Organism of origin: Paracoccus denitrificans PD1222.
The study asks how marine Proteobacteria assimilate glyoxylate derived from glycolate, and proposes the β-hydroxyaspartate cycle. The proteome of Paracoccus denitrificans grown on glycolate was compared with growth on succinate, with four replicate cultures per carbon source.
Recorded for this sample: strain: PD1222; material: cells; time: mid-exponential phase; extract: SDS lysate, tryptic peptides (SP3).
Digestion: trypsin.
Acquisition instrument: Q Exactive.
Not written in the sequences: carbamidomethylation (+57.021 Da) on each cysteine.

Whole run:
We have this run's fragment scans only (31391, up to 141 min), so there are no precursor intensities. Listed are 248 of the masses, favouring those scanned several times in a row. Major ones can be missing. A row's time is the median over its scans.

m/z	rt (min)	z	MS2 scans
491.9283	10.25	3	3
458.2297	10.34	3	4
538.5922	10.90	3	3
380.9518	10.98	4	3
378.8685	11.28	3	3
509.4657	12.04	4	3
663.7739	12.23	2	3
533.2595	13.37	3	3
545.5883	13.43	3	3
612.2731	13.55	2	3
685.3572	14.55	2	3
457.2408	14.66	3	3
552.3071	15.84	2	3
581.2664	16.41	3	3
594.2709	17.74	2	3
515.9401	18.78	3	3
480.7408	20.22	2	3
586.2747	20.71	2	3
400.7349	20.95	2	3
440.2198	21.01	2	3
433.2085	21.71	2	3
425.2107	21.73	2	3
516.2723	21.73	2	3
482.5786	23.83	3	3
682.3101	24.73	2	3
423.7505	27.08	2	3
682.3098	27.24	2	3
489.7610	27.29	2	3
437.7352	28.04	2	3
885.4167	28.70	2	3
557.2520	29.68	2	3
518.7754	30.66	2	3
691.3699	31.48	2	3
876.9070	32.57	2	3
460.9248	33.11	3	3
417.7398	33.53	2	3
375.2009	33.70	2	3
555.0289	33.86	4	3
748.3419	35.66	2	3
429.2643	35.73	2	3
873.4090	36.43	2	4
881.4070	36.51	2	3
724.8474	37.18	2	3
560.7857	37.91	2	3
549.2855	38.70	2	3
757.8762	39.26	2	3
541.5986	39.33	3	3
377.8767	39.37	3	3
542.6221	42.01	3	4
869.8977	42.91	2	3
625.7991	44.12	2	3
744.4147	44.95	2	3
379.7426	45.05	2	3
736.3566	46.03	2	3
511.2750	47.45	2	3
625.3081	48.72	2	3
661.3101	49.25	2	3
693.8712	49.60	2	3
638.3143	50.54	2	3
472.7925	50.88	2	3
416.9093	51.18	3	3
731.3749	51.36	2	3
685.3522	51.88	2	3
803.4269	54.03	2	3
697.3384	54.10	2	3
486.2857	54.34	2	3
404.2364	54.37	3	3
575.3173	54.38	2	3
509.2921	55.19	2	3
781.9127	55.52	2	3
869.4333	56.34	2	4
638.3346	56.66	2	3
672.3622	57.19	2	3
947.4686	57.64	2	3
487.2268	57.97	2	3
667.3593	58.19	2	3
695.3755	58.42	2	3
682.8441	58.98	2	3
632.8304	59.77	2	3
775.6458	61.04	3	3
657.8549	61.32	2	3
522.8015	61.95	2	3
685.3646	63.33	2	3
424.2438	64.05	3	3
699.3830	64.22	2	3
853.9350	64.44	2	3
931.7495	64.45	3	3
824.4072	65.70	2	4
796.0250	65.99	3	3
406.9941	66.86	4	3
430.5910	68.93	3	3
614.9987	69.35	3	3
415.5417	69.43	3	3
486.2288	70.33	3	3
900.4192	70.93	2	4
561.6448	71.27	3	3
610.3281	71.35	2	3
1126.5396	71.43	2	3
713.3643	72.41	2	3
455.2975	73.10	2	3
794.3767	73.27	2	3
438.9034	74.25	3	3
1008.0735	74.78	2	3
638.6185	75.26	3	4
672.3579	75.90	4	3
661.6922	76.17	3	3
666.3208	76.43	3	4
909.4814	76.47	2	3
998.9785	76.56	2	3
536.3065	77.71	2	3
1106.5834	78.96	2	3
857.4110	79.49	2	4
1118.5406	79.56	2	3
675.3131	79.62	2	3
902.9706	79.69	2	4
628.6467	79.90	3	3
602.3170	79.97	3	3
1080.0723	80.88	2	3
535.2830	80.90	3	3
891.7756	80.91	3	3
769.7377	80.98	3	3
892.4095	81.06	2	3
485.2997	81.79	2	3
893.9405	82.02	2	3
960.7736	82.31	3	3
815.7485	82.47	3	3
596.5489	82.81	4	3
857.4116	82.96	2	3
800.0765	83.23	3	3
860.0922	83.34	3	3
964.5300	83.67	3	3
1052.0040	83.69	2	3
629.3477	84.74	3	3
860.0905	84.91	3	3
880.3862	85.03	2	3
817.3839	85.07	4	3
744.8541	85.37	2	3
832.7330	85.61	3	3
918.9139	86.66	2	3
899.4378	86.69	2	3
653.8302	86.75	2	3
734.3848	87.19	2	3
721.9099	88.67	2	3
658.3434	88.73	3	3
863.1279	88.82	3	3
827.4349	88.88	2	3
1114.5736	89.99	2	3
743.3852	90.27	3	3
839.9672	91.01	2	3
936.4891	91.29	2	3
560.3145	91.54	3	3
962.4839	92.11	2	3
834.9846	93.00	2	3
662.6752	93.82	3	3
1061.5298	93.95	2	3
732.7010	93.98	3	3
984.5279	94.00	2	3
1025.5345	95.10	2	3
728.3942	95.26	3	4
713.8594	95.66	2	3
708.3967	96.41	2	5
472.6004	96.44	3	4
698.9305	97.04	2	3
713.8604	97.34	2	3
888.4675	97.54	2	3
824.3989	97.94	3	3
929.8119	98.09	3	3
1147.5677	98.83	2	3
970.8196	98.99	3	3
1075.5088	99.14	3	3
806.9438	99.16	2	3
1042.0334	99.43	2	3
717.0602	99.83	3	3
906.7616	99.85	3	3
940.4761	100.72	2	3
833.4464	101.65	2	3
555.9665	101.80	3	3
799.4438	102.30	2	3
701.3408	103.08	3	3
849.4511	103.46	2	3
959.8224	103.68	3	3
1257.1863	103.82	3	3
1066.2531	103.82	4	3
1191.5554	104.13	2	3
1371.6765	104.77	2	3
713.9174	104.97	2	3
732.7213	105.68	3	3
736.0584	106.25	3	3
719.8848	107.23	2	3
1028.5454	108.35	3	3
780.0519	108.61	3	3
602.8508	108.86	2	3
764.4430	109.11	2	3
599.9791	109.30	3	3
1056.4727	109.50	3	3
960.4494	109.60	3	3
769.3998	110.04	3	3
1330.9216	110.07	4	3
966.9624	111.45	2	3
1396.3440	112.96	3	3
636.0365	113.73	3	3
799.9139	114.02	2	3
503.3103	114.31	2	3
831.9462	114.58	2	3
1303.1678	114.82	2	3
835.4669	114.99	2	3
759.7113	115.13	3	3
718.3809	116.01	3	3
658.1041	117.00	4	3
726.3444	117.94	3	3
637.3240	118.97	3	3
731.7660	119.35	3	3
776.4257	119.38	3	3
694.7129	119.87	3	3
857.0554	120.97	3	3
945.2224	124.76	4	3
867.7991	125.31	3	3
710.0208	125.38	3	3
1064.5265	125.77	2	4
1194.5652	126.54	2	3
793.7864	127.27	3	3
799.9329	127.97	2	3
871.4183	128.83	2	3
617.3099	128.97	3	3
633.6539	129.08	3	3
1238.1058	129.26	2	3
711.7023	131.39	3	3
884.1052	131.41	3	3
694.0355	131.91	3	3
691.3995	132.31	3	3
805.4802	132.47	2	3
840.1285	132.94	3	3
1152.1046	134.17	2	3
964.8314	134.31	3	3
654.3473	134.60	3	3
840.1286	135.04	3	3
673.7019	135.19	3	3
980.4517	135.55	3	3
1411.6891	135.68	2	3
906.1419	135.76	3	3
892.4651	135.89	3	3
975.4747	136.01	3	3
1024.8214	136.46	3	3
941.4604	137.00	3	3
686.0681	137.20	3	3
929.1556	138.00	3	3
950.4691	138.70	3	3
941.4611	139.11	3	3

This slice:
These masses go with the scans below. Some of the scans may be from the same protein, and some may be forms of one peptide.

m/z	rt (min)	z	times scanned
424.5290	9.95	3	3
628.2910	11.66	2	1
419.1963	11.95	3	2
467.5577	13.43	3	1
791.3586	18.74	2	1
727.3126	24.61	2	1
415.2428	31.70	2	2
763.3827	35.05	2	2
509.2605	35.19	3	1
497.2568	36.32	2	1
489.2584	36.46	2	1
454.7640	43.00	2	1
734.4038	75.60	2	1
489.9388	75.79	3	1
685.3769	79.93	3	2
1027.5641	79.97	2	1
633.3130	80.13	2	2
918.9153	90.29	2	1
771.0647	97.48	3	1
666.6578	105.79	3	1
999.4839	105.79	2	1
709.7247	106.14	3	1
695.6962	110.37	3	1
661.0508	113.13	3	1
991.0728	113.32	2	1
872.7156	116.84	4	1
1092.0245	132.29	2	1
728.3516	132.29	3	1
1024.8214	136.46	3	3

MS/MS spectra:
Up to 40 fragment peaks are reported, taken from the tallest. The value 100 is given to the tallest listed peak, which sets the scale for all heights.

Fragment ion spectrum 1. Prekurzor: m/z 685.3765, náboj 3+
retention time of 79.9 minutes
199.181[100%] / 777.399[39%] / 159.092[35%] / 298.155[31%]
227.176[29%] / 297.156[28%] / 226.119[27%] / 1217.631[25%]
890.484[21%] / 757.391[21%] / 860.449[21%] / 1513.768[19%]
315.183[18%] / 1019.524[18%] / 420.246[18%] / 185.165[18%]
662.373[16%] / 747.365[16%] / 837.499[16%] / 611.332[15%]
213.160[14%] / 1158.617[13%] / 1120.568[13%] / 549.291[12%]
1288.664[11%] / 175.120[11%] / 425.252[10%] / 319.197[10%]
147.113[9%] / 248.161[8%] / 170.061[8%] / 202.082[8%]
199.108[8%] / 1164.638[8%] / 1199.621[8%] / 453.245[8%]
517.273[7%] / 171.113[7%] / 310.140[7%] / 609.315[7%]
Best candidate: LIWKPQAPTEIDLETATK, very strong
Protein: Probable transcriptional regulatory protein Pden_1905 (Pden_1905, A1B3A6)
Peak identities: 147.113 y1, 248.161 y2, 319.197 y3, 420.246 y4, 549.291 y5, 662.373 y6, 777.399 y7, 890.484 y8, 1019.524 y9, 1120.568 y10, 1217.631 y11, 609.315 y11^2, 1288.664 y12, 1513.768 y14, 757.391 y14^2, 227.176 b2, 837.499 b7, 1164.638 b10, 1199.621 y11-H2O, 199.181 a2, 171.113 int. PT-CO, 199.108 int. PT, 226.119 int. PQ, 297.156 int. PQA, 315.183 int. WK, 425.252 int. KPQA, 159.092 imm. W

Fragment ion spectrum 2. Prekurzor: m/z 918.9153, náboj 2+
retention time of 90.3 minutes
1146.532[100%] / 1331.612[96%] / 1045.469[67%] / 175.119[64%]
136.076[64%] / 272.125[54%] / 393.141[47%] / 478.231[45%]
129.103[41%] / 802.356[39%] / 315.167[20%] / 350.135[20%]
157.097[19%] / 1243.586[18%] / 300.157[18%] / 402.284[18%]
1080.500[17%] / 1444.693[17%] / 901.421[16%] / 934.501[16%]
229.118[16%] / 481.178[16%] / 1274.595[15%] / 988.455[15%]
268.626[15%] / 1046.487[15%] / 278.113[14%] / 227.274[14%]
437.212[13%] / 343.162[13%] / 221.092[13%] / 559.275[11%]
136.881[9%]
Best candidate: YGGDLGQTGSVSFMFDR, very strong
Protein: Probable transcriptional regulatory protein Pden_1905 (Pden_1905, A1B3A6)
Peak identities: 175.119 y1, 437.212 y3, 802.356 y6, 901.421 y7, 988.455 y8, 1045.469 y9, 1146.532 y10, 1274.595 y11, 1331.612 y12, 1444.693 y13, 221.092 b2, 278.113 b3, 393.141 b4, 229.118 int. DL, 343.162 int. GGDL, 136.076 imm. Y

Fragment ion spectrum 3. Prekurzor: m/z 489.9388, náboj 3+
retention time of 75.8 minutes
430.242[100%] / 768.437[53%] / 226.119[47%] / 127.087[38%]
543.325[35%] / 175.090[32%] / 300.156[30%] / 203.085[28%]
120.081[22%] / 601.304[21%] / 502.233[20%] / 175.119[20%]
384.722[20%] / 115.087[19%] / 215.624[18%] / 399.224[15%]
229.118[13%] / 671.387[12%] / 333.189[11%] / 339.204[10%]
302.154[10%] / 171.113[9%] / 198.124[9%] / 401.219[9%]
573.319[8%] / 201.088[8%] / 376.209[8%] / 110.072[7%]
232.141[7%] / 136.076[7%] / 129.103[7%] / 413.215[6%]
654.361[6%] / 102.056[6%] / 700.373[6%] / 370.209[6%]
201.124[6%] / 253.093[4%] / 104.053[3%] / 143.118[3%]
Best candidate: AMVEAVVPQLPTGR, very strong
Protein: Molybdopterin binding domain (Pden_1980, A1B3H8)
Peak identities: 175.119 y1, 232.141 y2, 333.189 y3, 430.242 y4, 215.624 y4^2, 543.325 y5, 671.387 y6, 768.437 y7, 384.722 y7^2, 203.085 b2, 302.154 b3, 502.233 b5, 601.304 b6, 700.373 b7, 413.215 y4-NH3, 654.361 y6-NH3, 376.209 y7-NH3^2, 175.090 a2, 143.118 int. AV-CO, 171.113 int. AV, 198.124 int. PQ-CO, 201.088 int. EA, 201.124 int. VE-CO, 226.119 int. PQ, 229.118 int. VE, 300.156 int. VEA, 339.204 int. PQL, 399.224 int. VEAV, 102.056 imm. E, 104.053 imm. M

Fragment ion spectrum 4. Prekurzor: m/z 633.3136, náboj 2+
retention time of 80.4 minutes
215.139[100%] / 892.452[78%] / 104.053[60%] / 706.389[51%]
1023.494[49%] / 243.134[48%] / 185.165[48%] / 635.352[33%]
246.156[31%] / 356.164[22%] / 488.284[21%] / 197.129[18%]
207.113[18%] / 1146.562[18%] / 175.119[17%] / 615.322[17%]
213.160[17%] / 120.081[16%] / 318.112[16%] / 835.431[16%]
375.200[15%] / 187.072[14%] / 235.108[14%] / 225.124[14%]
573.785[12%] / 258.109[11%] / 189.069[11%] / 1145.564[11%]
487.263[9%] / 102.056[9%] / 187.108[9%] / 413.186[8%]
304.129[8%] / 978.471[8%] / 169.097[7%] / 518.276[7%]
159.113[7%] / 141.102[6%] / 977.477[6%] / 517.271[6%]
Best candidate: ELMGEAFLEAR, very strong
Protein: 4-carboxymuconolactone decarboxylase (Pden_3215, A1B702)
Peak identities: 175.119 y1, 246.156 y2, 375.200 y3, 488.284 y4, 635.352 y5, 706.389 y6, 835.431 y7, 892.452 y8, 1023.494 y9, 243.134 b2, 225.124 b2-H2O, 356.164 b3-H2O, 413.186 b4-H2O, 102.056 a1, 215.139 a2, 187.072 int. GE, 189.069 int. MG, 258.109 int. GEA, 318.112 int. MGE, 104.053 imm. M, 120.081 imm. F

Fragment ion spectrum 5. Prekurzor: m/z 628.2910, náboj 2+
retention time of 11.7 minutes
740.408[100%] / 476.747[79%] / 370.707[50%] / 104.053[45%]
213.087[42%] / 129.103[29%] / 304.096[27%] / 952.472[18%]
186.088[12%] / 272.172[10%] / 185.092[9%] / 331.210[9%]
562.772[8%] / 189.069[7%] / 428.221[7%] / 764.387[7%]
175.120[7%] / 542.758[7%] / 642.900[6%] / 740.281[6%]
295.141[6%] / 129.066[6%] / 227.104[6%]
Best candidate: MGDPDPEKNPR, very strong
Protein: Probable transcriptional regulatory protein Pden_1905 (Pden_1905, A1B3A6)
Peak identities: 175.120 y1, 272.172 y2, 740.408 y6, 370.707 y6^2, 428.221 y7^2, 476.747 y8^2, 562.772 y10^2, 189.069 b2, 304.096 b3, 185.092 int. DP-CO, 213.087 int. DP, 227.104 int. PE, 104.053 imm. M

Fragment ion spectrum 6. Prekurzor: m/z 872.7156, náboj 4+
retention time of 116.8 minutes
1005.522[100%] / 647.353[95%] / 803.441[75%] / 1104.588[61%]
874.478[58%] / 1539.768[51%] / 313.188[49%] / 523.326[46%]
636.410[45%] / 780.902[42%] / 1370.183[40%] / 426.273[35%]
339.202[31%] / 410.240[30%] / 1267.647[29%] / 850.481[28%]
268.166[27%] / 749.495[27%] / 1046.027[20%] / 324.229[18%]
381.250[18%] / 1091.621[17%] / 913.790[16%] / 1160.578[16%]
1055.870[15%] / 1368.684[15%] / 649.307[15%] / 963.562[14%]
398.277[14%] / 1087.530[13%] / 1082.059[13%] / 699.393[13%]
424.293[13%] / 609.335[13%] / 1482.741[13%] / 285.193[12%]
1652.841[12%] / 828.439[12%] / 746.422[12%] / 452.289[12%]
Best candidate: IPLGAALIPNAHSAAPGFHIGNTYVMAGVPEVFR, very strong
Protein: Molybdopterin binding domain (Pden_1980, A1B3H8)
Peak identities: 647.353 y5, 746.422 y6, 803.441 y7, 874.478 y8, 1005.522 y9, 1104.588 y10, 1267.647 y11, 1368.684 y12, 1482.741 y13, 1539.768 y14, 1652.841 y15, 1046.027 y19^2, 1160.578 y22^2, 1370.183 y26^2, 913.790 y26^3, 324.229 b3, 381.250 b4, 452.289 b5, 523.326 b6, 636.410 b7, 749.495 b8, 699.393 b15^2, 828.439 b25^3, 424.293 a5, 268.166 int. PLG, 313.188 int. LGAA, 339.202 int. PLGA, 410.240 int. PLGAA

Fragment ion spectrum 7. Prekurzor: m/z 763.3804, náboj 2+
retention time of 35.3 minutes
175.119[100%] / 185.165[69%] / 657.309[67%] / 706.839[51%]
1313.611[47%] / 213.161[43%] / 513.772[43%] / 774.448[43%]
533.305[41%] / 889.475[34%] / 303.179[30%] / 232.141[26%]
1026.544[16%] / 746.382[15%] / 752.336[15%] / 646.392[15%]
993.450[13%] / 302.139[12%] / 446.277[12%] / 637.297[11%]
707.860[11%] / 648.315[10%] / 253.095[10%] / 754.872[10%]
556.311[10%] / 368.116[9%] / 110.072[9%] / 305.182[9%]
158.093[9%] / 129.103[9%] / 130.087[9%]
Best candidate: IVGDDHDQISASIR, strong
Protein: Molybdopterin binding domain (Pden_1980, A1B3H8)
Peak identities: 175.119 y1, 446.277 y4, 533.305 y5, 646.392 y6, 774.448 y7, 889.475 y8, 1026.544 y9, 513.772 y9^2, 1313.611 y12, 657.309 y12^2, 706.839 y13^2, 213.161 b2, 637.297 b6, 993.450 b9, 158.093 y1-NH3, 185.165 a2, 754.872 precursor-NH3^2, 253.095 int. DH, 110.072 imm. H

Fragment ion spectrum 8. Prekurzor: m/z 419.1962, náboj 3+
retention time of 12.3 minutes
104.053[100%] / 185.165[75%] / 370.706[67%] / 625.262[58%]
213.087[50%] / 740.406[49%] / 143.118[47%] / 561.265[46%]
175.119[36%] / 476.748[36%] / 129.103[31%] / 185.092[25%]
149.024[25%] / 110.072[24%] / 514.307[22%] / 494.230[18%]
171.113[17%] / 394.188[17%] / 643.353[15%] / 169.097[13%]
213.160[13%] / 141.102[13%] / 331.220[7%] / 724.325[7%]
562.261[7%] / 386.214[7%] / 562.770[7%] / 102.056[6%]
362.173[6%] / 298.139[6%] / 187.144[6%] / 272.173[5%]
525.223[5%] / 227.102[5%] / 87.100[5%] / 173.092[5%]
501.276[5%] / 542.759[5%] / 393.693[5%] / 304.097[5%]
The same neutral mass as scan 5, in a different charge state. Recurring here: scan 5's b3, y1, y2, y6, y6^2, y8^2 and y10^2.
Best candidate: MGDPDPEKNPR, very strong
Protein: Probable transcriptional regulatory protein Pden_1905 (Pden_1905, A1B3A6)
Peak identities: 175.119 y1, 272.173 y2, 386.214 y3, 514.307 y4, 643.353 y5, 740.406 y6, 370.706 y6^2, 476.748 y8^2, 562.770 y10^2, 304.097 b3, 102.056 imm. E, 104.053 imm. M

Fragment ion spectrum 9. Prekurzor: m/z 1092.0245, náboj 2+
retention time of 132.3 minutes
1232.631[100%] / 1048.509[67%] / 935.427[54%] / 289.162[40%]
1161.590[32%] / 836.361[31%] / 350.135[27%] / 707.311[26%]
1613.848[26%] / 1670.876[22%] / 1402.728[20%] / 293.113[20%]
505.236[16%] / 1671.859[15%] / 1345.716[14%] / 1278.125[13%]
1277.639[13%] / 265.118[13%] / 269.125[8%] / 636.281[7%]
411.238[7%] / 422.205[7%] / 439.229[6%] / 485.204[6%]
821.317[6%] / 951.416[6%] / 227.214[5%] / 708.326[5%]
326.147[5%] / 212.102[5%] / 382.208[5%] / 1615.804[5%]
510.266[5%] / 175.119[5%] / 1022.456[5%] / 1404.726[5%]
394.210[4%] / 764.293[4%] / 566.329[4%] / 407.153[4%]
Best candidate: YEGYGPNGIAIIVEAMTDNR, very strong
Protein: Probable transcriptional regulatory protein Pden_1905 (Pden_1905, A1B3A6)
Peak identities: 175.119 y1, 289.162 y2, 505.236 y4, 636.281 y5, 707.311 y6, 836.361 y7, 935.427 y8, 1048.509 y9, 1161.590 y10, 1232.631 y11, 1345.716 y12, 1402.728 y13, 1613.848 y15, 1670.876 y16, 293.113 b2, 350.135 b3, 951.416 b9, 1022.456 b10, 764.293 b7-NH3, 821.317 b8-NH3, 265.118 a2, 212.102 int. PN, 269.125 int. GPN, 326.147 int. GPNG, 382.208 int. PNGI, 407.153 int. EGYG, 566.329 int. PNGIAI

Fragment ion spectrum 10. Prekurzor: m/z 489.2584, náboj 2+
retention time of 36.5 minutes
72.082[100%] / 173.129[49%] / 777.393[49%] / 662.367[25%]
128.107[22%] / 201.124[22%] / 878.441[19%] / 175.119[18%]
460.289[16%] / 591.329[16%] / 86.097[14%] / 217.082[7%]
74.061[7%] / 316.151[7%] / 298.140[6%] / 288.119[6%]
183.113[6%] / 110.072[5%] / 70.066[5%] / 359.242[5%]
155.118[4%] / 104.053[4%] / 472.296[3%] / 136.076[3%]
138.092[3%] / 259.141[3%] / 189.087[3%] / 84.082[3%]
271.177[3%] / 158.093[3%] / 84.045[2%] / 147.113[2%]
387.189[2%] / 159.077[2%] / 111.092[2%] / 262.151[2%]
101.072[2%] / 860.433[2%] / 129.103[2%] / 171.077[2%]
Best candidate: VTDAMTALR, very strong
Protein: Molybdopterin binding domain (Pden_1980, A1B3H8)
Peak identities: 175.119 y1, 359.242 y3, 460.289 y4, 591.329 y5, 662.367 y6, 777.393 y7, 878.441 y8, 201.124 b2, 316.151 b3, 387.189 b4, 158.093 y1-NH3, 271.177 y2-NH3, 860.433 y8-H2O, 183.113 b2-H2O, 298.140 b3-H2O, 173.129 a2, 189.087 int. TD-CO, 217.082 int. TD, 288.119 int. TDA, 72.082 imm. V, 74.061 imm. T, 86.097 imm. L/I, 104.053 imm. M

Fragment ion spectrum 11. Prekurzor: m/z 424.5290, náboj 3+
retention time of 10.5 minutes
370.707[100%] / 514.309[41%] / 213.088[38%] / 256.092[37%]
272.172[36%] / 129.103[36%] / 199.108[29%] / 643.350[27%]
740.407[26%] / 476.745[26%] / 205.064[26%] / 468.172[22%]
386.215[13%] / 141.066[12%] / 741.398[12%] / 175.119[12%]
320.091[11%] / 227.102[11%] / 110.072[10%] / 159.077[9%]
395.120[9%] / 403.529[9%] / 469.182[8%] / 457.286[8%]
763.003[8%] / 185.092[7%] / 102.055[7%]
Compared with scan 5, this peptide measures about 16.00 Da heavier. The peaks in common include scan 5's y1, y2, y6, y6^2 and y8^2. Moved by the same mass: scan 5's b2 to 205.064, b3 to 320.091.
Best candidate: M[+15.9949]GDPDPEKNPR, very strong
Protein: Probable transcriptional regulatory protein Pden_1905 (Pden_1905, A1B3A6)
Peak identities: 175.119 y1, 272.172 y2, 386.215 y3, 514.309 y4, 643.350 y5, 740.407 y6, 370.707 y6^2, 476.745 y8^2, 205.064 b2, 320.091 b3, 141.066 b2-CH4SO, 256.092 b3-CH4SO, 468.172 b5-CH4SO, 185.092 int. DP-CO, 199.108 int. PE-CO, 213.088 int. DP, 227.102 int. PE, 102.055 imm. E

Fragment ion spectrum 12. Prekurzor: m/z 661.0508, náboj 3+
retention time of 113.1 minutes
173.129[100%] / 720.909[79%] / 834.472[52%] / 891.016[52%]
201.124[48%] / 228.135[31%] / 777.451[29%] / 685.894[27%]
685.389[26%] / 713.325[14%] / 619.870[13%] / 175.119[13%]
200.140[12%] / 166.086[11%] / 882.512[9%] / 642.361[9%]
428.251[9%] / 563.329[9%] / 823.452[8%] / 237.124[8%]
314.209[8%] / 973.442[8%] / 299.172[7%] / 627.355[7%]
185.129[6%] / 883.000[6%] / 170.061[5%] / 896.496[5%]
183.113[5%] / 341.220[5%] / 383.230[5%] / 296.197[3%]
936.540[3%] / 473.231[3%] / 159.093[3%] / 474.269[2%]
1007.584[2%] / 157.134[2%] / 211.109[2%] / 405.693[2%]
Best candidate: SILNIAMLTALGRPNQLR, very strong
Protein: 4-carboxymuconolactone decarboxylase (Pden_3215, A1B702)
Peak identities: 175.119 y1, 627.355 y5, 563.329 y10^2, 619.870 y11^2, 685.389 y12^2, 720.909 y13^2, 777.451 y14^2, 834.472 y15^2, 891.016 y16^2, 201.124 b2, 314.209 b3, 428.251 b4, 823.452 y7-NH3, 936.540 y8-NH3, 1007.584 y9-NH3, 183.113 b2-H2O, 296.197 b3-H2O, 173.129 a2, 157.134 int. IA-CO, 185.129 int. IA, 200.140 int. LN-CO, 228.135 int. LN, 299.172 int. NIA, 341.220 int. ILN, 685.894 y12^2 isotope

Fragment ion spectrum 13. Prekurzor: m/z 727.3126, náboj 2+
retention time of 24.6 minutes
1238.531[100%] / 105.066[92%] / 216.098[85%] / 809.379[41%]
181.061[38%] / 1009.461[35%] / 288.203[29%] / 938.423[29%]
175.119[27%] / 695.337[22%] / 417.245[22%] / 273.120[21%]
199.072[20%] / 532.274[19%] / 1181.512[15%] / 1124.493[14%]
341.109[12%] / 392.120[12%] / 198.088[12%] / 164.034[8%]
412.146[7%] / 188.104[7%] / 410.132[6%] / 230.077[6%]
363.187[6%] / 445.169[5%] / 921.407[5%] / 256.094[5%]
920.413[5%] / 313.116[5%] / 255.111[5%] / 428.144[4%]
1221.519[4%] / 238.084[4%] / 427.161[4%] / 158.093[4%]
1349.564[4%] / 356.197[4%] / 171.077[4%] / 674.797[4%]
Best candidate: SQGGDAENYDEIR, very strong
Protein: Probable transcriptional regulatory protein Pden_1905 (Pden_1905, A1B3A6)
Peak identities: 175.119 y1, 288.203 y2, 417.245 y3, 532.274 y4, 695.337 y5, 809.379 y6, 938.423 y7, 1009.461 y8, 1124.493 y9, 1181.512 y10, 1238.531 y11, 216.098 b2, 273.120 b3, 445.169 b5, 158.093 y1-NH3, 920.413 y7-H2O, 1349.564 y12-NH3, 674.797 y12-H2O^2, 198.088 b2-H2O, 199.072 b2-NH3, 255.111 b3-H2O, 256.094 b3-NH3, 313.116 b4-NH3, 427.161 b5-H2O, 428.144 b5-NH3, 188.104 a2, 230.077 int. GGD

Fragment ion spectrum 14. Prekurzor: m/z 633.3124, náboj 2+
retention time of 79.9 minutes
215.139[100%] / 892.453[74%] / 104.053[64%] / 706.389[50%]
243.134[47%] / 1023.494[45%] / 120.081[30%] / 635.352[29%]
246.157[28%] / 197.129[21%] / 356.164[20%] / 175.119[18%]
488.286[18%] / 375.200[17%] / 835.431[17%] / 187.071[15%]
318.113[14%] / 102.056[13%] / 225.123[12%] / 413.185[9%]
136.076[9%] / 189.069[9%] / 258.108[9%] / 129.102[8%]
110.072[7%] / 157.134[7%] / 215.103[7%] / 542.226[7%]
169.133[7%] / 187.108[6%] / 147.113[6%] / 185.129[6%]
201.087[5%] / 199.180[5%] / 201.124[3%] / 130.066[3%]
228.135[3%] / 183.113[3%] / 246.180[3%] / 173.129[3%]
The same precursor as scan 4. Shared peaks include that scan's y2, y3, y4, y5, y6, y7, y8 and y9.
Best candidate: ELMGEAFLEAR, very strong
Protein: 4-carboxymuconolactone decarboxylase (Pden_3215, A1B702)
Peak identities: 175.119 y1, 246.157 y2, 375.200 y3, 488.286 y4, 635.352 y5, 706.389 y6, 835.431 y7, 892.453 y8, 1023.494 y9, 243.134 b2, 225.123 b2-H2O, 356.164 b3-H2O, 413.185 b4-H2O, 542.226 b5-H2O, 102.056 a1, 215.139 a2, 187.071 int. GE, 189.069 int. MG, 201.087 int. EA, 258.108 int. GEA, 318.113 int. MGE, 104.053 imm. M, 120.081 imm. F

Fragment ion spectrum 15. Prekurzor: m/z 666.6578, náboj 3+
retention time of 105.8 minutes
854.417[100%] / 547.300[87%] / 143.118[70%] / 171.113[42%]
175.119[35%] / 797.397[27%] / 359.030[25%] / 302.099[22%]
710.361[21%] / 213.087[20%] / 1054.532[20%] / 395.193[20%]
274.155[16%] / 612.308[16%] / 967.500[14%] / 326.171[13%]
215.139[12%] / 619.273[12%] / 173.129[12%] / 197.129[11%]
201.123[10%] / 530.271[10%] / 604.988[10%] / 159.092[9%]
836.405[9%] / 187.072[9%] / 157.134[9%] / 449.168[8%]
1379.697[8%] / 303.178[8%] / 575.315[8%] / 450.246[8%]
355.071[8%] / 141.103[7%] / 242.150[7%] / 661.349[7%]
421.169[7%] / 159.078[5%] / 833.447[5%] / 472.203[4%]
Best candidate: AVADDFPDLSLGSYPFQR, very strong
Protein: Molybdopterin binding domain (Pden_1980, A1B3H8)
Peak identities: 175.119 y1, 303.178 y2, 450.246 y3, 547.300 y4, 274.155 y4^2, 710.361 y5, 797.397 y6, 854.417 y7, 967.500 y8, 1054.532 y9, 1379.697 y12, 171.113 b2, 242.150 b3, 472.203 b5, 619.273 b6, 530.271 y4-NH3, 836.405 y7-H2O, 143.118 a2, 159.078 int. AD-CO, 173.129 int. LS-CO, 187.072 int. AD, 201.123 int. LS, 213.087 int. PD, 302.099 int. ADD, 326.171 int. PDL, 449.168 int. ADDF

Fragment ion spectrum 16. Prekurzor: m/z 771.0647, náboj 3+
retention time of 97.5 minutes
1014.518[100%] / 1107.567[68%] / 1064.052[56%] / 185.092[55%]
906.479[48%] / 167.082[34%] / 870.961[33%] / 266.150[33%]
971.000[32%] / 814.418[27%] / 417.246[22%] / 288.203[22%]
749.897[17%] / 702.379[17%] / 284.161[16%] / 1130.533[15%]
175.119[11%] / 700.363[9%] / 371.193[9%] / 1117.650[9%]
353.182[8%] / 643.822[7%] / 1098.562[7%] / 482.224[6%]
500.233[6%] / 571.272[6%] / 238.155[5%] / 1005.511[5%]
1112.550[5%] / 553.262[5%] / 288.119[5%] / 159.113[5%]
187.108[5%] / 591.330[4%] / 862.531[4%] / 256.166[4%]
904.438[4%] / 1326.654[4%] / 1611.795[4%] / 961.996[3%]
Best candidate: PSVSEALEVLRPESDVADELR, very strong
Protein: Molybdopterin binding domain (Pden_1980, A1B3H8)
Peak identities: 175.119 y1, 288.203 y2, 417.246 y3, 702.379 y6, 904.438 y8, 1130.533 y10, 643.822 y11^2, 700.363 y12^2, 749.897 y13^2, 814.418 y14^2, 870.961 y15^2, 906.479 y16^2, 971.000 y17^2, 1014.518 y18^2, 1064.052 y19^2, 1107.567 y20^2, 185.092 b2, 284.161 b3, 371.193 b4, 500.233 b5, 571.272 b6, 591.330 b11^2, 961.996 y17-H2O^2, 1005.511 y18-H2O^2, 1098.562 y20-H2O^2, 167.082 b2-H2O, 266.150 b3-H2O, 353.182 b4-H2O, 482.224 b5-H2O, 553.262 b6-H2O, 256.166 a3, 159.113 int. SV-CO, 187.108 int. SV, 288.119 int. SEA

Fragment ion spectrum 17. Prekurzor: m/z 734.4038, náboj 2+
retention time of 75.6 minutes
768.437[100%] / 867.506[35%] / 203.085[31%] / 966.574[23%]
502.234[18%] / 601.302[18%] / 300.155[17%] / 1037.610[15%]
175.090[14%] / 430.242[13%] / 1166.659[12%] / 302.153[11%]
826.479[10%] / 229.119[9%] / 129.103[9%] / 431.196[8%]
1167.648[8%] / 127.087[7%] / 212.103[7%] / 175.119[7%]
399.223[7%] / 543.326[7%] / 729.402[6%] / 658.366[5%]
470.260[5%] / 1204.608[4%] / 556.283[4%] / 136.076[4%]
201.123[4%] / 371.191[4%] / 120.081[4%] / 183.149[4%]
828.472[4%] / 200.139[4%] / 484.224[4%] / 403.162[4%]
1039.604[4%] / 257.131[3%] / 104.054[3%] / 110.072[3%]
The same neutral mass as scan 3, in a different charge state and at about the same time. Recurring here: that scan's b2, b3, b5, b6, y1, y4, y5 and y7.
Best candidate: AMVEAVVPQLPTGR, very strong
Protein: Molybdopterin binding domain (Pden_1980, A1B3H8)
Peak identities: 175.119 y1, 430.242 y4, 543.326 y5, 768.437 y7, 867.506 y8, 966.574 y9, 1037.610 y10, 1166.659 y11, 203.085 b2, 302.153 b3, 431.196 b4, 502.234 b5, 601.302 b6, 484.224 b5-H2O, 175.090 a2, 201.123 int. VE-CO, 229.119 int. VE, 300.155 int. VEA, 399.223 int. VEAV, 104.054 imm. M

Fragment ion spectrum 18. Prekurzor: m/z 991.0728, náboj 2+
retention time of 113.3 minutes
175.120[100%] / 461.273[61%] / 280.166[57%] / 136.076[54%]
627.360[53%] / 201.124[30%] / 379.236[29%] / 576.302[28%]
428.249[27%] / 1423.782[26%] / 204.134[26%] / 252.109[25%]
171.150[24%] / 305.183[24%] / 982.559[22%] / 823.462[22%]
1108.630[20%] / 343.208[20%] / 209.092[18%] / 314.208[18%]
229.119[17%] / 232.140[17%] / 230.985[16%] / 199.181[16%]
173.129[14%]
The same neutral mass as scan 12, in a different charge state and at about the same time. The peaks in common include scan 12's b2, b3, b4, y1 and y5.
Best candidate: SILNIAMLTALGRPNQLR, strong
Protein: 4-carboxymuconolactone decarboxylase (Pden_3215, A1B702)
Peak identities: 175.120 y1, 627.360 y5, 201.124 b2, 314.208 b3, 428.249 b4, 823.462 y7-NH3, 1108.630 y10-NH3, 1423.782 y13-NH3, 173.129 a2, 982.559 precursor-NH3^2

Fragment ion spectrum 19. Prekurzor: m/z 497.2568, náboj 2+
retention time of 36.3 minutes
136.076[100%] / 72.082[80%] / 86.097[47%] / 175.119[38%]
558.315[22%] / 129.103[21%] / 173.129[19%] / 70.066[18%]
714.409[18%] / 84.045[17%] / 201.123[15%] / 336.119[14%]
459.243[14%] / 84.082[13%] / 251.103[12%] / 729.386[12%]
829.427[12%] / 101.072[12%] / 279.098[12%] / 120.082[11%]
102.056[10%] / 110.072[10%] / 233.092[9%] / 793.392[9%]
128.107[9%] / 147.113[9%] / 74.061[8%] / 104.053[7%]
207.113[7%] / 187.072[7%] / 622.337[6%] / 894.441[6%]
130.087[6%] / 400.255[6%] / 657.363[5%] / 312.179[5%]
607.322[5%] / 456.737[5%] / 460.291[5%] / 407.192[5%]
Against scan 10, the neutral mass is about 16.00 Da heavier. Recurring here: scan 10's b2, y1 and y4. Moved by the same mass: that scan's y5 to 607.322, y7 to 793.392, y8 to 894.441.
Best candidate: VTDAM[+15.9949]TALR, very strong
Protein: Molybdopterin binding domain (Pden_1980, A1B3H8)
Peak identities: 175.119 y1, 460.291 y4, 607.322 y5, 793.392 y7, 894.441 y8, 201.123 b2, 173.129 a2, 72.082 imm. V, 74.061 imm. T, 86.097 imm. L/I, 104.053 imm. M

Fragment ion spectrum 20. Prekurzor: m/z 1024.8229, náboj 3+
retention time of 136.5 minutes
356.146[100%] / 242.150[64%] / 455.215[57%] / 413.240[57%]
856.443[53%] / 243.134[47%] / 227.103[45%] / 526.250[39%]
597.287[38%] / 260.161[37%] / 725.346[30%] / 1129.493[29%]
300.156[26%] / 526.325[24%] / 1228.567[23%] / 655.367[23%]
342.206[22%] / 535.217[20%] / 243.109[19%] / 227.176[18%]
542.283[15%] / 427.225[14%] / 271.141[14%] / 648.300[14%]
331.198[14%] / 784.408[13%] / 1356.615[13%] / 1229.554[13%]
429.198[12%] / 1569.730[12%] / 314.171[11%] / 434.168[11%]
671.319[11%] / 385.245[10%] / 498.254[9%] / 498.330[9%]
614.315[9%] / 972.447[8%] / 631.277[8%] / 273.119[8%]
Best candidate: LIDALEEDDDVQNVTGNFDIPEEVAAQL, strong
Protein: Probable transcriptional regulatory protein Pden_1905 (Pden_1905, A1B3A6)
Peak identities: 260.161 y2, 331.198 y3, 856.443 y8, 227.176 b2, 342.206 b3, 413.240 b4, 526.325 b5, 655.367 b6, 784.408 b7, 1129.493 b10, 1228.567 b11, 1356.615 b12, 1569.730 b14, 242.150 y2-H2O, 243.134 y2-NH3, 314.171 y3-NH3, 385.245 a4, 498.330 a5, 271.141 int. AAQ, 273.119 int. TGN, 300.156 int. IDA, 356.146 int. PEE, 429.198 int. DALE, 434.168 int. GNFD, 455.215 int. DIPE, 526.250 int. PEEVA, 597.287 int. PEEVAA

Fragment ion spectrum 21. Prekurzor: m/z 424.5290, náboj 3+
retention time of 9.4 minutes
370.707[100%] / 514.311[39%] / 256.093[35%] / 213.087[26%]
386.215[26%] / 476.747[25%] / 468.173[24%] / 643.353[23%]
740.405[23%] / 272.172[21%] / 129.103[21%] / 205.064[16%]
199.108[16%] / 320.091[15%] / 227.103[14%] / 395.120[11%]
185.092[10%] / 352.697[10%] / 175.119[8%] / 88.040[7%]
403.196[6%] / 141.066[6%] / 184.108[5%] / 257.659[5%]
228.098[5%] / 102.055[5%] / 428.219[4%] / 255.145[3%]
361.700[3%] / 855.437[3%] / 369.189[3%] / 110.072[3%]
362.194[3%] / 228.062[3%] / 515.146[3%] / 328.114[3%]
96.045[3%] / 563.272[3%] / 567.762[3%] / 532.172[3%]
Same precursor as scan 11. Shared peaks include that scan's y1, y2, y3, y4, y5, y6, y6^2 and y8^2.
Best candidate: M[+15.9949]GDPDPEKNPR, very strong
Protein: Probable transcriptional regulatory protein Pden_1905 (Pden_1905, A1B3A6)
Peak identities: 175.119 y1, 272.172 y2, 386.215 y3, 514.311 y4, 257.659 y4^2, 643.353 y5, 740.405 y6, 370.707 y6^2, 855.437 y7, 428.219 y7^2, 476.747 y8^2, 205.064 b2, 320.091 b3, 532.172 b5, 255.145 y2-NH3, 369.189 y3-NH3, 361.700 y6-H2O^2, 362.194 y6-NH3^2, 141.066 b2-CH4SO, 256.093 b3-CH4SO, 468.173 b5-CH4SO, 403.196 precursor-CH4SO^3, 185.092 int. DP-CO, 199.108 int. PE-CO, 213.087 int. DP, 227.103 int. PE, 328.114 int. DPD, 88.040 imm. D, 102.055 imm. E

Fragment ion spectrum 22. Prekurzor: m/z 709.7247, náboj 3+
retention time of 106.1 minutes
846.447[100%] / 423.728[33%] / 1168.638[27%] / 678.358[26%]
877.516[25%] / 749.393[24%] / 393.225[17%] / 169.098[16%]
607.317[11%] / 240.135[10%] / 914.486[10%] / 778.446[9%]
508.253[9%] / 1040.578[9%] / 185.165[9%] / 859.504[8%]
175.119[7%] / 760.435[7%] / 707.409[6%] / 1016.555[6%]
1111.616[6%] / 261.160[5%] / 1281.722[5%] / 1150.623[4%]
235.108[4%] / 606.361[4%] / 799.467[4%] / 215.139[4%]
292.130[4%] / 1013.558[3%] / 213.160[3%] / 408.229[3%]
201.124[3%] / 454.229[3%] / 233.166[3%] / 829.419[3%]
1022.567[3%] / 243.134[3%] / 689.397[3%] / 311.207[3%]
Best candidate: EILLHTAVYAGLPAAVDAFR, very strong
Protein: 4-carboxymuconolactone decarboxylase (Pden_3215, A1B702)
Peak identities: 175.119 y1, 393.225 y3, 508.253 y4, 607.317 y5, 678.358 y6, 749.393 y7, 846.447 y8, 423.728 y8^2, 1016.555 y10, 243.134 b2, 606.361 b5, 707.409 b6, 778.446 b7, 877.516 b8, 1040.578 b9, 1111.616 b10, 1168.638 b11, 1281.722 b12, 829.419 y8-NH3, 689.397 b6-H2O, 760.435 b7-H2O, 859.504 b8-H2O, 1022.567 b9-H2O, 1150.623 b11-H2O, 215.139 a2, 169.098 int. PA, 235.108 int. YA, 240.135 int. PAA, 292.130 int. YAG, 454.229 int. PAAVD

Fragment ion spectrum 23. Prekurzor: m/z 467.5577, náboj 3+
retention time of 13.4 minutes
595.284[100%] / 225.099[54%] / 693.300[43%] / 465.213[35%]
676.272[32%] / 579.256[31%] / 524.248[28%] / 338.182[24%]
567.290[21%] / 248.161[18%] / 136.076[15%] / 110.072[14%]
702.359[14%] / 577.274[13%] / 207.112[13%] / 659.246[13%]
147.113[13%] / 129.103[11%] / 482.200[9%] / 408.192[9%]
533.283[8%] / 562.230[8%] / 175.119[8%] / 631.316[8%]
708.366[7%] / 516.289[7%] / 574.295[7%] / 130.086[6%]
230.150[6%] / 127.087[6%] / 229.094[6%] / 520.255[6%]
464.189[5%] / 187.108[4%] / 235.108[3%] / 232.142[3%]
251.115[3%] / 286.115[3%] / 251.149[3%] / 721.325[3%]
Best candidate: SHIEGAINNGCTK, very strong
Protein: 4-carboxymuconolactone decarboxylase (Pden_3215, A1B702)
Peak identities: 147.113 y1, 248.161 y2, 408.192 y3, 465.213 y4, 579.256 y5, 693.300 y6, 225.099 b2, 338.182 b3, 524.248 b5, 595.284 b6, 708.366 b7, 129.103 y1-H2O, 130.086 y1-NH3, 230.150 y2-H2O, 562.230 y5-NH3, 676.272 y6-NH3, 577.274 b6-H2O, 567.290 a6, 229.094 int. NN, 251.149 int. HI, 286.115 int. NNG, 110.072 imm. H

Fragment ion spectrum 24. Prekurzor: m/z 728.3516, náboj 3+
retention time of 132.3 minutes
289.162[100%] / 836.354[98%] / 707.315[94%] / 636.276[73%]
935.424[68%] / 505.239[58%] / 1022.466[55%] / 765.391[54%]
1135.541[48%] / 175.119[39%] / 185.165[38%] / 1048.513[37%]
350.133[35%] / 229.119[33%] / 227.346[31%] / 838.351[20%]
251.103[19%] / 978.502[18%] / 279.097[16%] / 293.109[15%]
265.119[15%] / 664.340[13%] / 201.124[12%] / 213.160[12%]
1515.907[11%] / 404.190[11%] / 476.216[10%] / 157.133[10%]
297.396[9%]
Same neutral mass as scan 9, at another charge and at about the same time. Recurring here: scan 9's y1, y2, y4, y5, y6, y7, y8 and y9.
Best candidate: YEGYGPNGIAIIVEAMTDNR, very strong
Protein: Probable transcriptional regulatory protein Pden_1905 (Pden_1905, A1B3A6)
Peak identities: 175.119 y1, 289.162 y2, 404.190 y3, 505.239 y4, 636.276 y5, 707.315 y6, 836.354 y7, 935.424 y8, 1048.513 y9, 293.109 b2, 350.133 b3, 838.351 b8, 1022.466 b10, 1135.541 b11, 265.119 a2, 185.165 int. IV-CO, 201.124 int. VE-CO, 213.160 int. IV, 229.119 int. VE

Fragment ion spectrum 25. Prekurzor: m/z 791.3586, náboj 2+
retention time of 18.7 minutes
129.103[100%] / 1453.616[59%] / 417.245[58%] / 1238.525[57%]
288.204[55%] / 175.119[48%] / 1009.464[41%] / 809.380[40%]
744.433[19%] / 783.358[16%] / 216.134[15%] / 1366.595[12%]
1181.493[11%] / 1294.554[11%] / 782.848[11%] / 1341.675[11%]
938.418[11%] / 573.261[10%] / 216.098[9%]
Against scan 13, the neutral mass is about 128.09 Da heavier. The peaks in common include scan 13's y1, y2, y3, y6, y7, y8, y10 and y11. Shifted by that mass: that scan's b5 to 573.261 (b6 here).
Best candidate: KSQGGDAENYDEIR, very strong
Protein: Probable transcriptional regulatory protein Pden_1905 (Pden_1905, A1B3A6)
Peak identities: 175.119 y1, 288.204 y2, 417.245 y3, 809.380 y6, 938.418 y7, 1009.464 y8, 1181.493 y10, 1238.525 y11, 1366.595 y12, 1453.616 y13, 216.134 b2, 573.261 b6, 782.848 precursor-NH3^2, 216.098 int. SQ

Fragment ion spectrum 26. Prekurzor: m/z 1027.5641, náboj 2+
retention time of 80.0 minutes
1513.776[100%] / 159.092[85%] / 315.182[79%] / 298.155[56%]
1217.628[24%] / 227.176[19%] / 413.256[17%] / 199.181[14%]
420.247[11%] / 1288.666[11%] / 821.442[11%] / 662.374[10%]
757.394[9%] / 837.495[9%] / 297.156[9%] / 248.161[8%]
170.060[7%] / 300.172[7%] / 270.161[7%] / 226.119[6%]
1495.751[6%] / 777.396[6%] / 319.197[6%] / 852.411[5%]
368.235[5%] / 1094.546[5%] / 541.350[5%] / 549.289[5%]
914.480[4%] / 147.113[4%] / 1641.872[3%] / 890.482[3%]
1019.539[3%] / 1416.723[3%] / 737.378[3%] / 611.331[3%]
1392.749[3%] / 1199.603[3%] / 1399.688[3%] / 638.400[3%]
Same neutral mass as scan 1, in a different charge state and at about the same time. Shared peaks include that scan's y5, y6, y7, y8, y11, y12, y14 and y14^2.
Best candidate: LIWKPQAPTEIDLETATK, very strong
Protein: Probable transcriptional regulatory protein Pden_1905 (Pden_1905, A1B3A6)
Peak identities: 147.113 y1, 248.161 y2, 319.197 y3, 420.247 y4, 549.289 y5, 662.374 y6, 777.396 y7, 890.482 y8, 1217.628 y11, 1288.666 y12, 1416.723 y13, 1513.776 y14, 757.394 y14^2, 1641.872 y15, 821.442 y15^2, 914.480 y16^2, 227.176 b2, 413.256 b3, 541.350 b4, 638.400 b5, 837.495 b7, 1392.749 b12, 1399.688 y13-NH3, 199.181 a2, 226.119 int. PQ, 297.156 int. PQA, 300.172 int. IW, 315.182 int. WK, 159.092 imm. W

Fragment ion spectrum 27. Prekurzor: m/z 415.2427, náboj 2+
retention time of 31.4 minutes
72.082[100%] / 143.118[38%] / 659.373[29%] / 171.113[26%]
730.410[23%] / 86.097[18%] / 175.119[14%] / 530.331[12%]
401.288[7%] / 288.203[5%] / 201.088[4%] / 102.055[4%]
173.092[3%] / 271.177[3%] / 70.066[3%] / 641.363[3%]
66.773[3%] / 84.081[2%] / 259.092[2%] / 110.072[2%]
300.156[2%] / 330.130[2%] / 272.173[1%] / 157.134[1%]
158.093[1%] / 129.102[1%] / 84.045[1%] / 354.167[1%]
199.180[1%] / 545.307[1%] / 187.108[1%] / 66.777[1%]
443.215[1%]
Best candidate: VAEEILR, very strong
Protein: 4-carboxymuconolactone decarboxylase (Pden_3215, A1B702)
Peak identities: 175.119 y1, 288.203 y2, 401.288 y3, 530.331 y4, 659.373 y5, 730.410 y6, 171.113 b2, 300.156 b3, 158.093 y1-NH3, 271.177 y2-NH3, 641.363 y5-H2O, 143.118 a2, 173.092 int. AE-CO, 201.088 int. AE, 259.092 int. EE, 330.130 int. AEE, 443.215 int. AEEI, 72.082 imm. V, 84.045 imm. E-H2O, 86.097 imm. L/I, 102.055 imm. E

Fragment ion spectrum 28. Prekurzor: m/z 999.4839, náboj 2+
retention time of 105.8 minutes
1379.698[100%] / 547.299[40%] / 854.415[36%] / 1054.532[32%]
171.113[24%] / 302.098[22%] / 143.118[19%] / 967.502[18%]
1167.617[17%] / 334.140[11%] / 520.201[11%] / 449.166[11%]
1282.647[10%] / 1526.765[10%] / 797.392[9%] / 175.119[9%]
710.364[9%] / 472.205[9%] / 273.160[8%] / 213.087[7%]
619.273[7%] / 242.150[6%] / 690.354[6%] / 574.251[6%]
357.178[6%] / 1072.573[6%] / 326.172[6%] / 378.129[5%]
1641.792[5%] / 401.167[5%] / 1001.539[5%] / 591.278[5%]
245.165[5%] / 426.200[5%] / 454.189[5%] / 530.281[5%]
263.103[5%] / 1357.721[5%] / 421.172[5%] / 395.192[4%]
The same neutral mass as scan 15, in a different charge state and at about the same time. Recurring here: that scan's y1, y4, y5, y6, y7, y8, y9 and y12.
Best candidate: AVADDFPDLSLGSYPFQR, very strong
Protein: Molybdopterin binding domain (Pden_1980, A1B3H8)
Peak identities: 175.119 y1, 547.299 y4, 710.364 y5, 797.392 y6, 854.415 y7, 967.502 y8, 1054.532 y9, 1167.617 y10, 1282.647 y11, 1379.698 y12, 690.354 y12^2, 1526.765 y13, 1641.792 y14, 171.113 b2, 242.150 b3, 357.178 b4, 472.205 b5, 619.273 b6, 454.189 b5-H2O, 143.118 a2, 591.278 a6, 213.087 int. PD, 263.103 int. DF, 302.098 int. ADD, 326.172 int. PDL, 378.129 int. DDF, 401.167 int. VADD, 449.166 int. ADDF

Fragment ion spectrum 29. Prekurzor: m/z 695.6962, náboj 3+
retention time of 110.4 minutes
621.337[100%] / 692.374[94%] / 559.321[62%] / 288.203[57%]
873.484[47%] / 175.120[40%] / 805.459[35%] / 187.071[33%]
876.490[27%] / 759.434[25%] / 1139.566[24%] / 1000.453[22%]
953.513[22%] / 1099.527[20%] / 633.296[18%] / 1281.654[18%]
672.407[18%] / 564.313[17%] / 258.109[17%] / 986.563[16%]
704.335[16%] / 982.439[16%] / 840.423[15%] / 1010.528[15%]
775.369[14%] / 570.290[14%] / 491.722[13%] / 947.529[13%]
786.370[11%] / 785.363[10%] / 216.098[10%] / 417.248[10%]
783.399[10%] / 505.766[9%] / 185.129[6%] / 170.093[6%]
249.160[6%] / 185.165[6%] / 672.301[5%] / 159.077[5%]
Best candidate: EGNAHYLSQVLNSIGVDLR, very strong
Protein: Molybdopterin binding domain (Pden_1980, A1B3H8)
Peak identities: 175.120 y1, 288.203 y2, 559.321 y5, 672.407 y6, 759.434 y7, 873.484 y8, 986.563 y9, 187.071 b2, 785.363 b7, 1000.453 b9, 1099.527 b10, 982.439 b9-H2O, 491.722 b9-H2O^2, 783.399 b15-H2O^2, 159.077 a2, 216.098 int. SQ

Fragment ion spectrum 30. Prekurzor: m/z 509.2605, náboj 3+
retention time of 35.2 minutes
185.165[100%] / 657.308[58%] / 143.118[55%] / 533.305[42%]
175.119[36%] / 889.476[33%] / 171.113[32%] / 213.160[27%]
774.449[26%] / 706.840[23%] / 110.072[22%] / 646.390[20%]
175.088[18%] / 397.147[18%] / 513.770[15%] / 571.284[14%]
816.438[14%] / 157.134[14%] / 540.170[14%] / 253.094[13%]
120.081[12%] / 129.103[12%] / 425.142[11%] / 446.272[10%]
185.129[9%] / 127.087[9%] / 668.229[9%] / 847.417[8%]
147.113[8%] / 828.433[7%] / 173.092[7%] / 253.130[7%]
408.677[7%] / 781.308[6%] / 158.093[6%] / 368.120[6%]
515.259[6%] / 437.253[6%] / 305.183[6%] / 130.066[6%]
Same neutral mass as scan 7, in a different charge state and at about the same time. Recurring here: that scan's y4, y5, y6, y7, y8, y9^2, y12^2 and y13^2.
Best candidate: IVGDDHDQISASIR, very strong
Protein: Molybdopterin binding domain (Pden_1980, A1B3H8)
Peak identities: 175.119 y1, 446.272 y4, 533.305 y5, 646.390 y6, 774.449 y7, 889.476 y8, 513.770 y9^2, 571.284 y10^2, 657.308 y12^2, 706.840 y13^2, 213.160 b2, 158.093 y1-NH3, 185.165 a2, 253.094 int. DH, 368.120 int. DDH, 425.142 int. GDDH, 110.072 imm. H

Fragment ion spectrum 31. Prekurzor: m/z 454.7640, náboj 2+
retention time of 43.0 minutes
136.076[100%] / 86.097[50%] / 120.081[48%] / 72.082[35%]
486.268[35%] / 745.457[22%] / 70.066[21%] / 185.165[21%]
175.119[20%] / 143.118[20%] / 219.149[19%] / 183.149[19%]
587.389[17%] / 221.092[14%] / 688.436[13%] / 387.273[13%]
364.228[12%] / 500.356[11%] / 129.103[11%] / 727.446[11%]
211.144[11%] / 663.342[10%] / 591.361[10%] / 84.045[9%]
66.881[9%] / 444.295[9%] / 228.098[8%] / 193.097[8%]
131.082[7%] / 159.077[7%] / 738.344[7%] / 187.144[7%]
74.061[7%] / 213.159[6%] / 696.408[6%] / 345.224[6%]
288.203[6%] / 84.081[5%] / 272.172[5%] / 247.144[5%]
Best candidate: YGTSLVIR, very strong
Protein: Molybdopterin binding domain (Pden_1980, A1B3H8)
Peak identities: 175.119 y1, 288.203 y2, 387.273 y3, 500.356 y4, 587.389 y5, 688.436 y6, 745.457 y7, 221.092 b2, 727.446 y7-H2O, 364.228 y7-H2O^2, 193.097 a2, 131.082 int. GT-CO, 159.077 int. GT, 185.165 int. LV-CO, 213.159 int. LV, 72.082 imm. V, 74.061 imm. T, 86.097 imm. L/I, 136.076 imm. Y

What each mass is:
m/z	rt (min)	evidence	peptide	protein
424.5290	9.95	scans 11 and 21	M[+15.9949]GDPDPEKNPR	Pden_1905
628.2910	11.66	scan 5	MGDPDPEKNPR	Pden_1905
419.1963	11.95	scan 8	MGDPDPEKNPR	Pden_1905
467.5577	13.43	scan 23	SHIEGAINNGCTK	4-carboxymuconolactone decarboxylase (A1B702)
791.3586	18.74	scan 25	KSQGGDAENYDEIR	Pden_1905
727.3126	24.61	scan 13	SQGGDAENYDEIR	Pden_1905
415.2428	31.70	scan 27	VAEEILR	4-carboxymuconolactone decarboxylase (A1B702)
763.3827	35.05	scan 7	IVGDDHDQISASIR	Molybdopterin binding domain (A1B3H8)
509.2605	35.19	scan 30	IVGDDHDQISASIR	Molybdopterin binding domain (A1B3H8)
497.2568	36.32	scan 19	VTDAM[+15.9949]TALR	Molybdopterin binding domain (A1B3H8)
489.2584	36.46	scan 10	VTDAMTALR	Molybdopterin binding domain (A1B3H8)
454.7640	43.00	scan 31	YGTSLVIR	Molybdopterin binding domain (A1B3H8)
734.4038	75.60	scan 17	AMVEAVVPQLPTGR	Molybdopterin binding domain (A1B3H8)
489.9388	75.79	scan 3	AMVEAVVPQLPTGR	Molybdopterin binding domain (A1B3H8)
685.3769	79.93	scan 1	LIWKPQAPTEIDLETATK	Pden_1905
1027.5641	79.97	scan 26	LIWKPQAPTEIDLETATK	Pden_1905
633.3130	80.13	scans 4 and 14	ELMGEAFLEAR	4-carboxymuconolactone decarboxylase (A1B702)
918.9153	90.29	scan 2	YGGDLGQTGSVSFMFDR	Pden_1905
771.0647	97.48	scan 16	PSVSEALEVLRPESDVADELR	Molybdopterin binding domain (A1B3H8)
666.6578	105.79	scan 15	AVADDFPDLSLGSYPFQR	Molybdopterin binding domain (A1B3H8)
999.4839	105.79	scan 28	AVADDFPDLSLGSYPFQR	Molybdopterin binding domain (A1B3H8)
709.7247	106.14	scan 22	EILLHTAVYAGLPAAVDAFR	4-carboxymuconolactone decarboxylase (A1B702)
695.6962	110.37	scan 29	EGNAHYLSQVLNSIGVDLR	Molybdopterin binding domain (A1B3H8)
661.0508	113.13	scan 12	SILNIAMLTALGRPNQLR	4-carboxymuconolactone decarboxylase (A1B702)
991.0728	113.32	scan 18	SILNIAMLTALGRPNQLR	4-carboxymuconolactone decarboxylase (A1B702)
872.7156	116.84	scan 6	IPLGAALIPNAHSAAPGFHIGNTYVMAGVPEVFR	Molybdopterin binding domain (A1B3H8)
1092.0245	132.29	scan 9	YEGYGPNGIAIIVEAMTDNR	Pden_1905
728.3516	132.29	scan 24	YEGYGPNGIAIIVEAMTDNR	Pden_1905
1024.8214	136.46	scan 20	LIDALEEDDDVQNVTGNFDIPEEVAAQL	Pden_1905

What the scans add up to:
- Scans 1, 2, 5, 8, 9, 11, 13, 20, 21, 24, 25 and 26: 7 peptides of Probable transcriptional regulatory protein Pden_1905 (Pden_1905, A1B3A6). These scans cover residues 38-48, 72-105, 119-135, 198-215 and 219-246 of its 246 residues.
- Scans 3, 6, 7, 10, 15, 16, 17, 19, 28, 29, 30 and 31: 8 peptides of Molybdopterin binding domain (Pden_1980, A1B3H8). These scans cover residues 24-42, 46-59, 129-215, 219-226 and 233-241 of its 246 residues.
- Scans 4, 12, 14, 18, 22, 23 and 27: 5 peptides of 4-carboxymuconolactone decarboxylase (Pden_3215, A1B702). These scans cover residues 13-23, 58-88 and 93-119 of its 124 residues.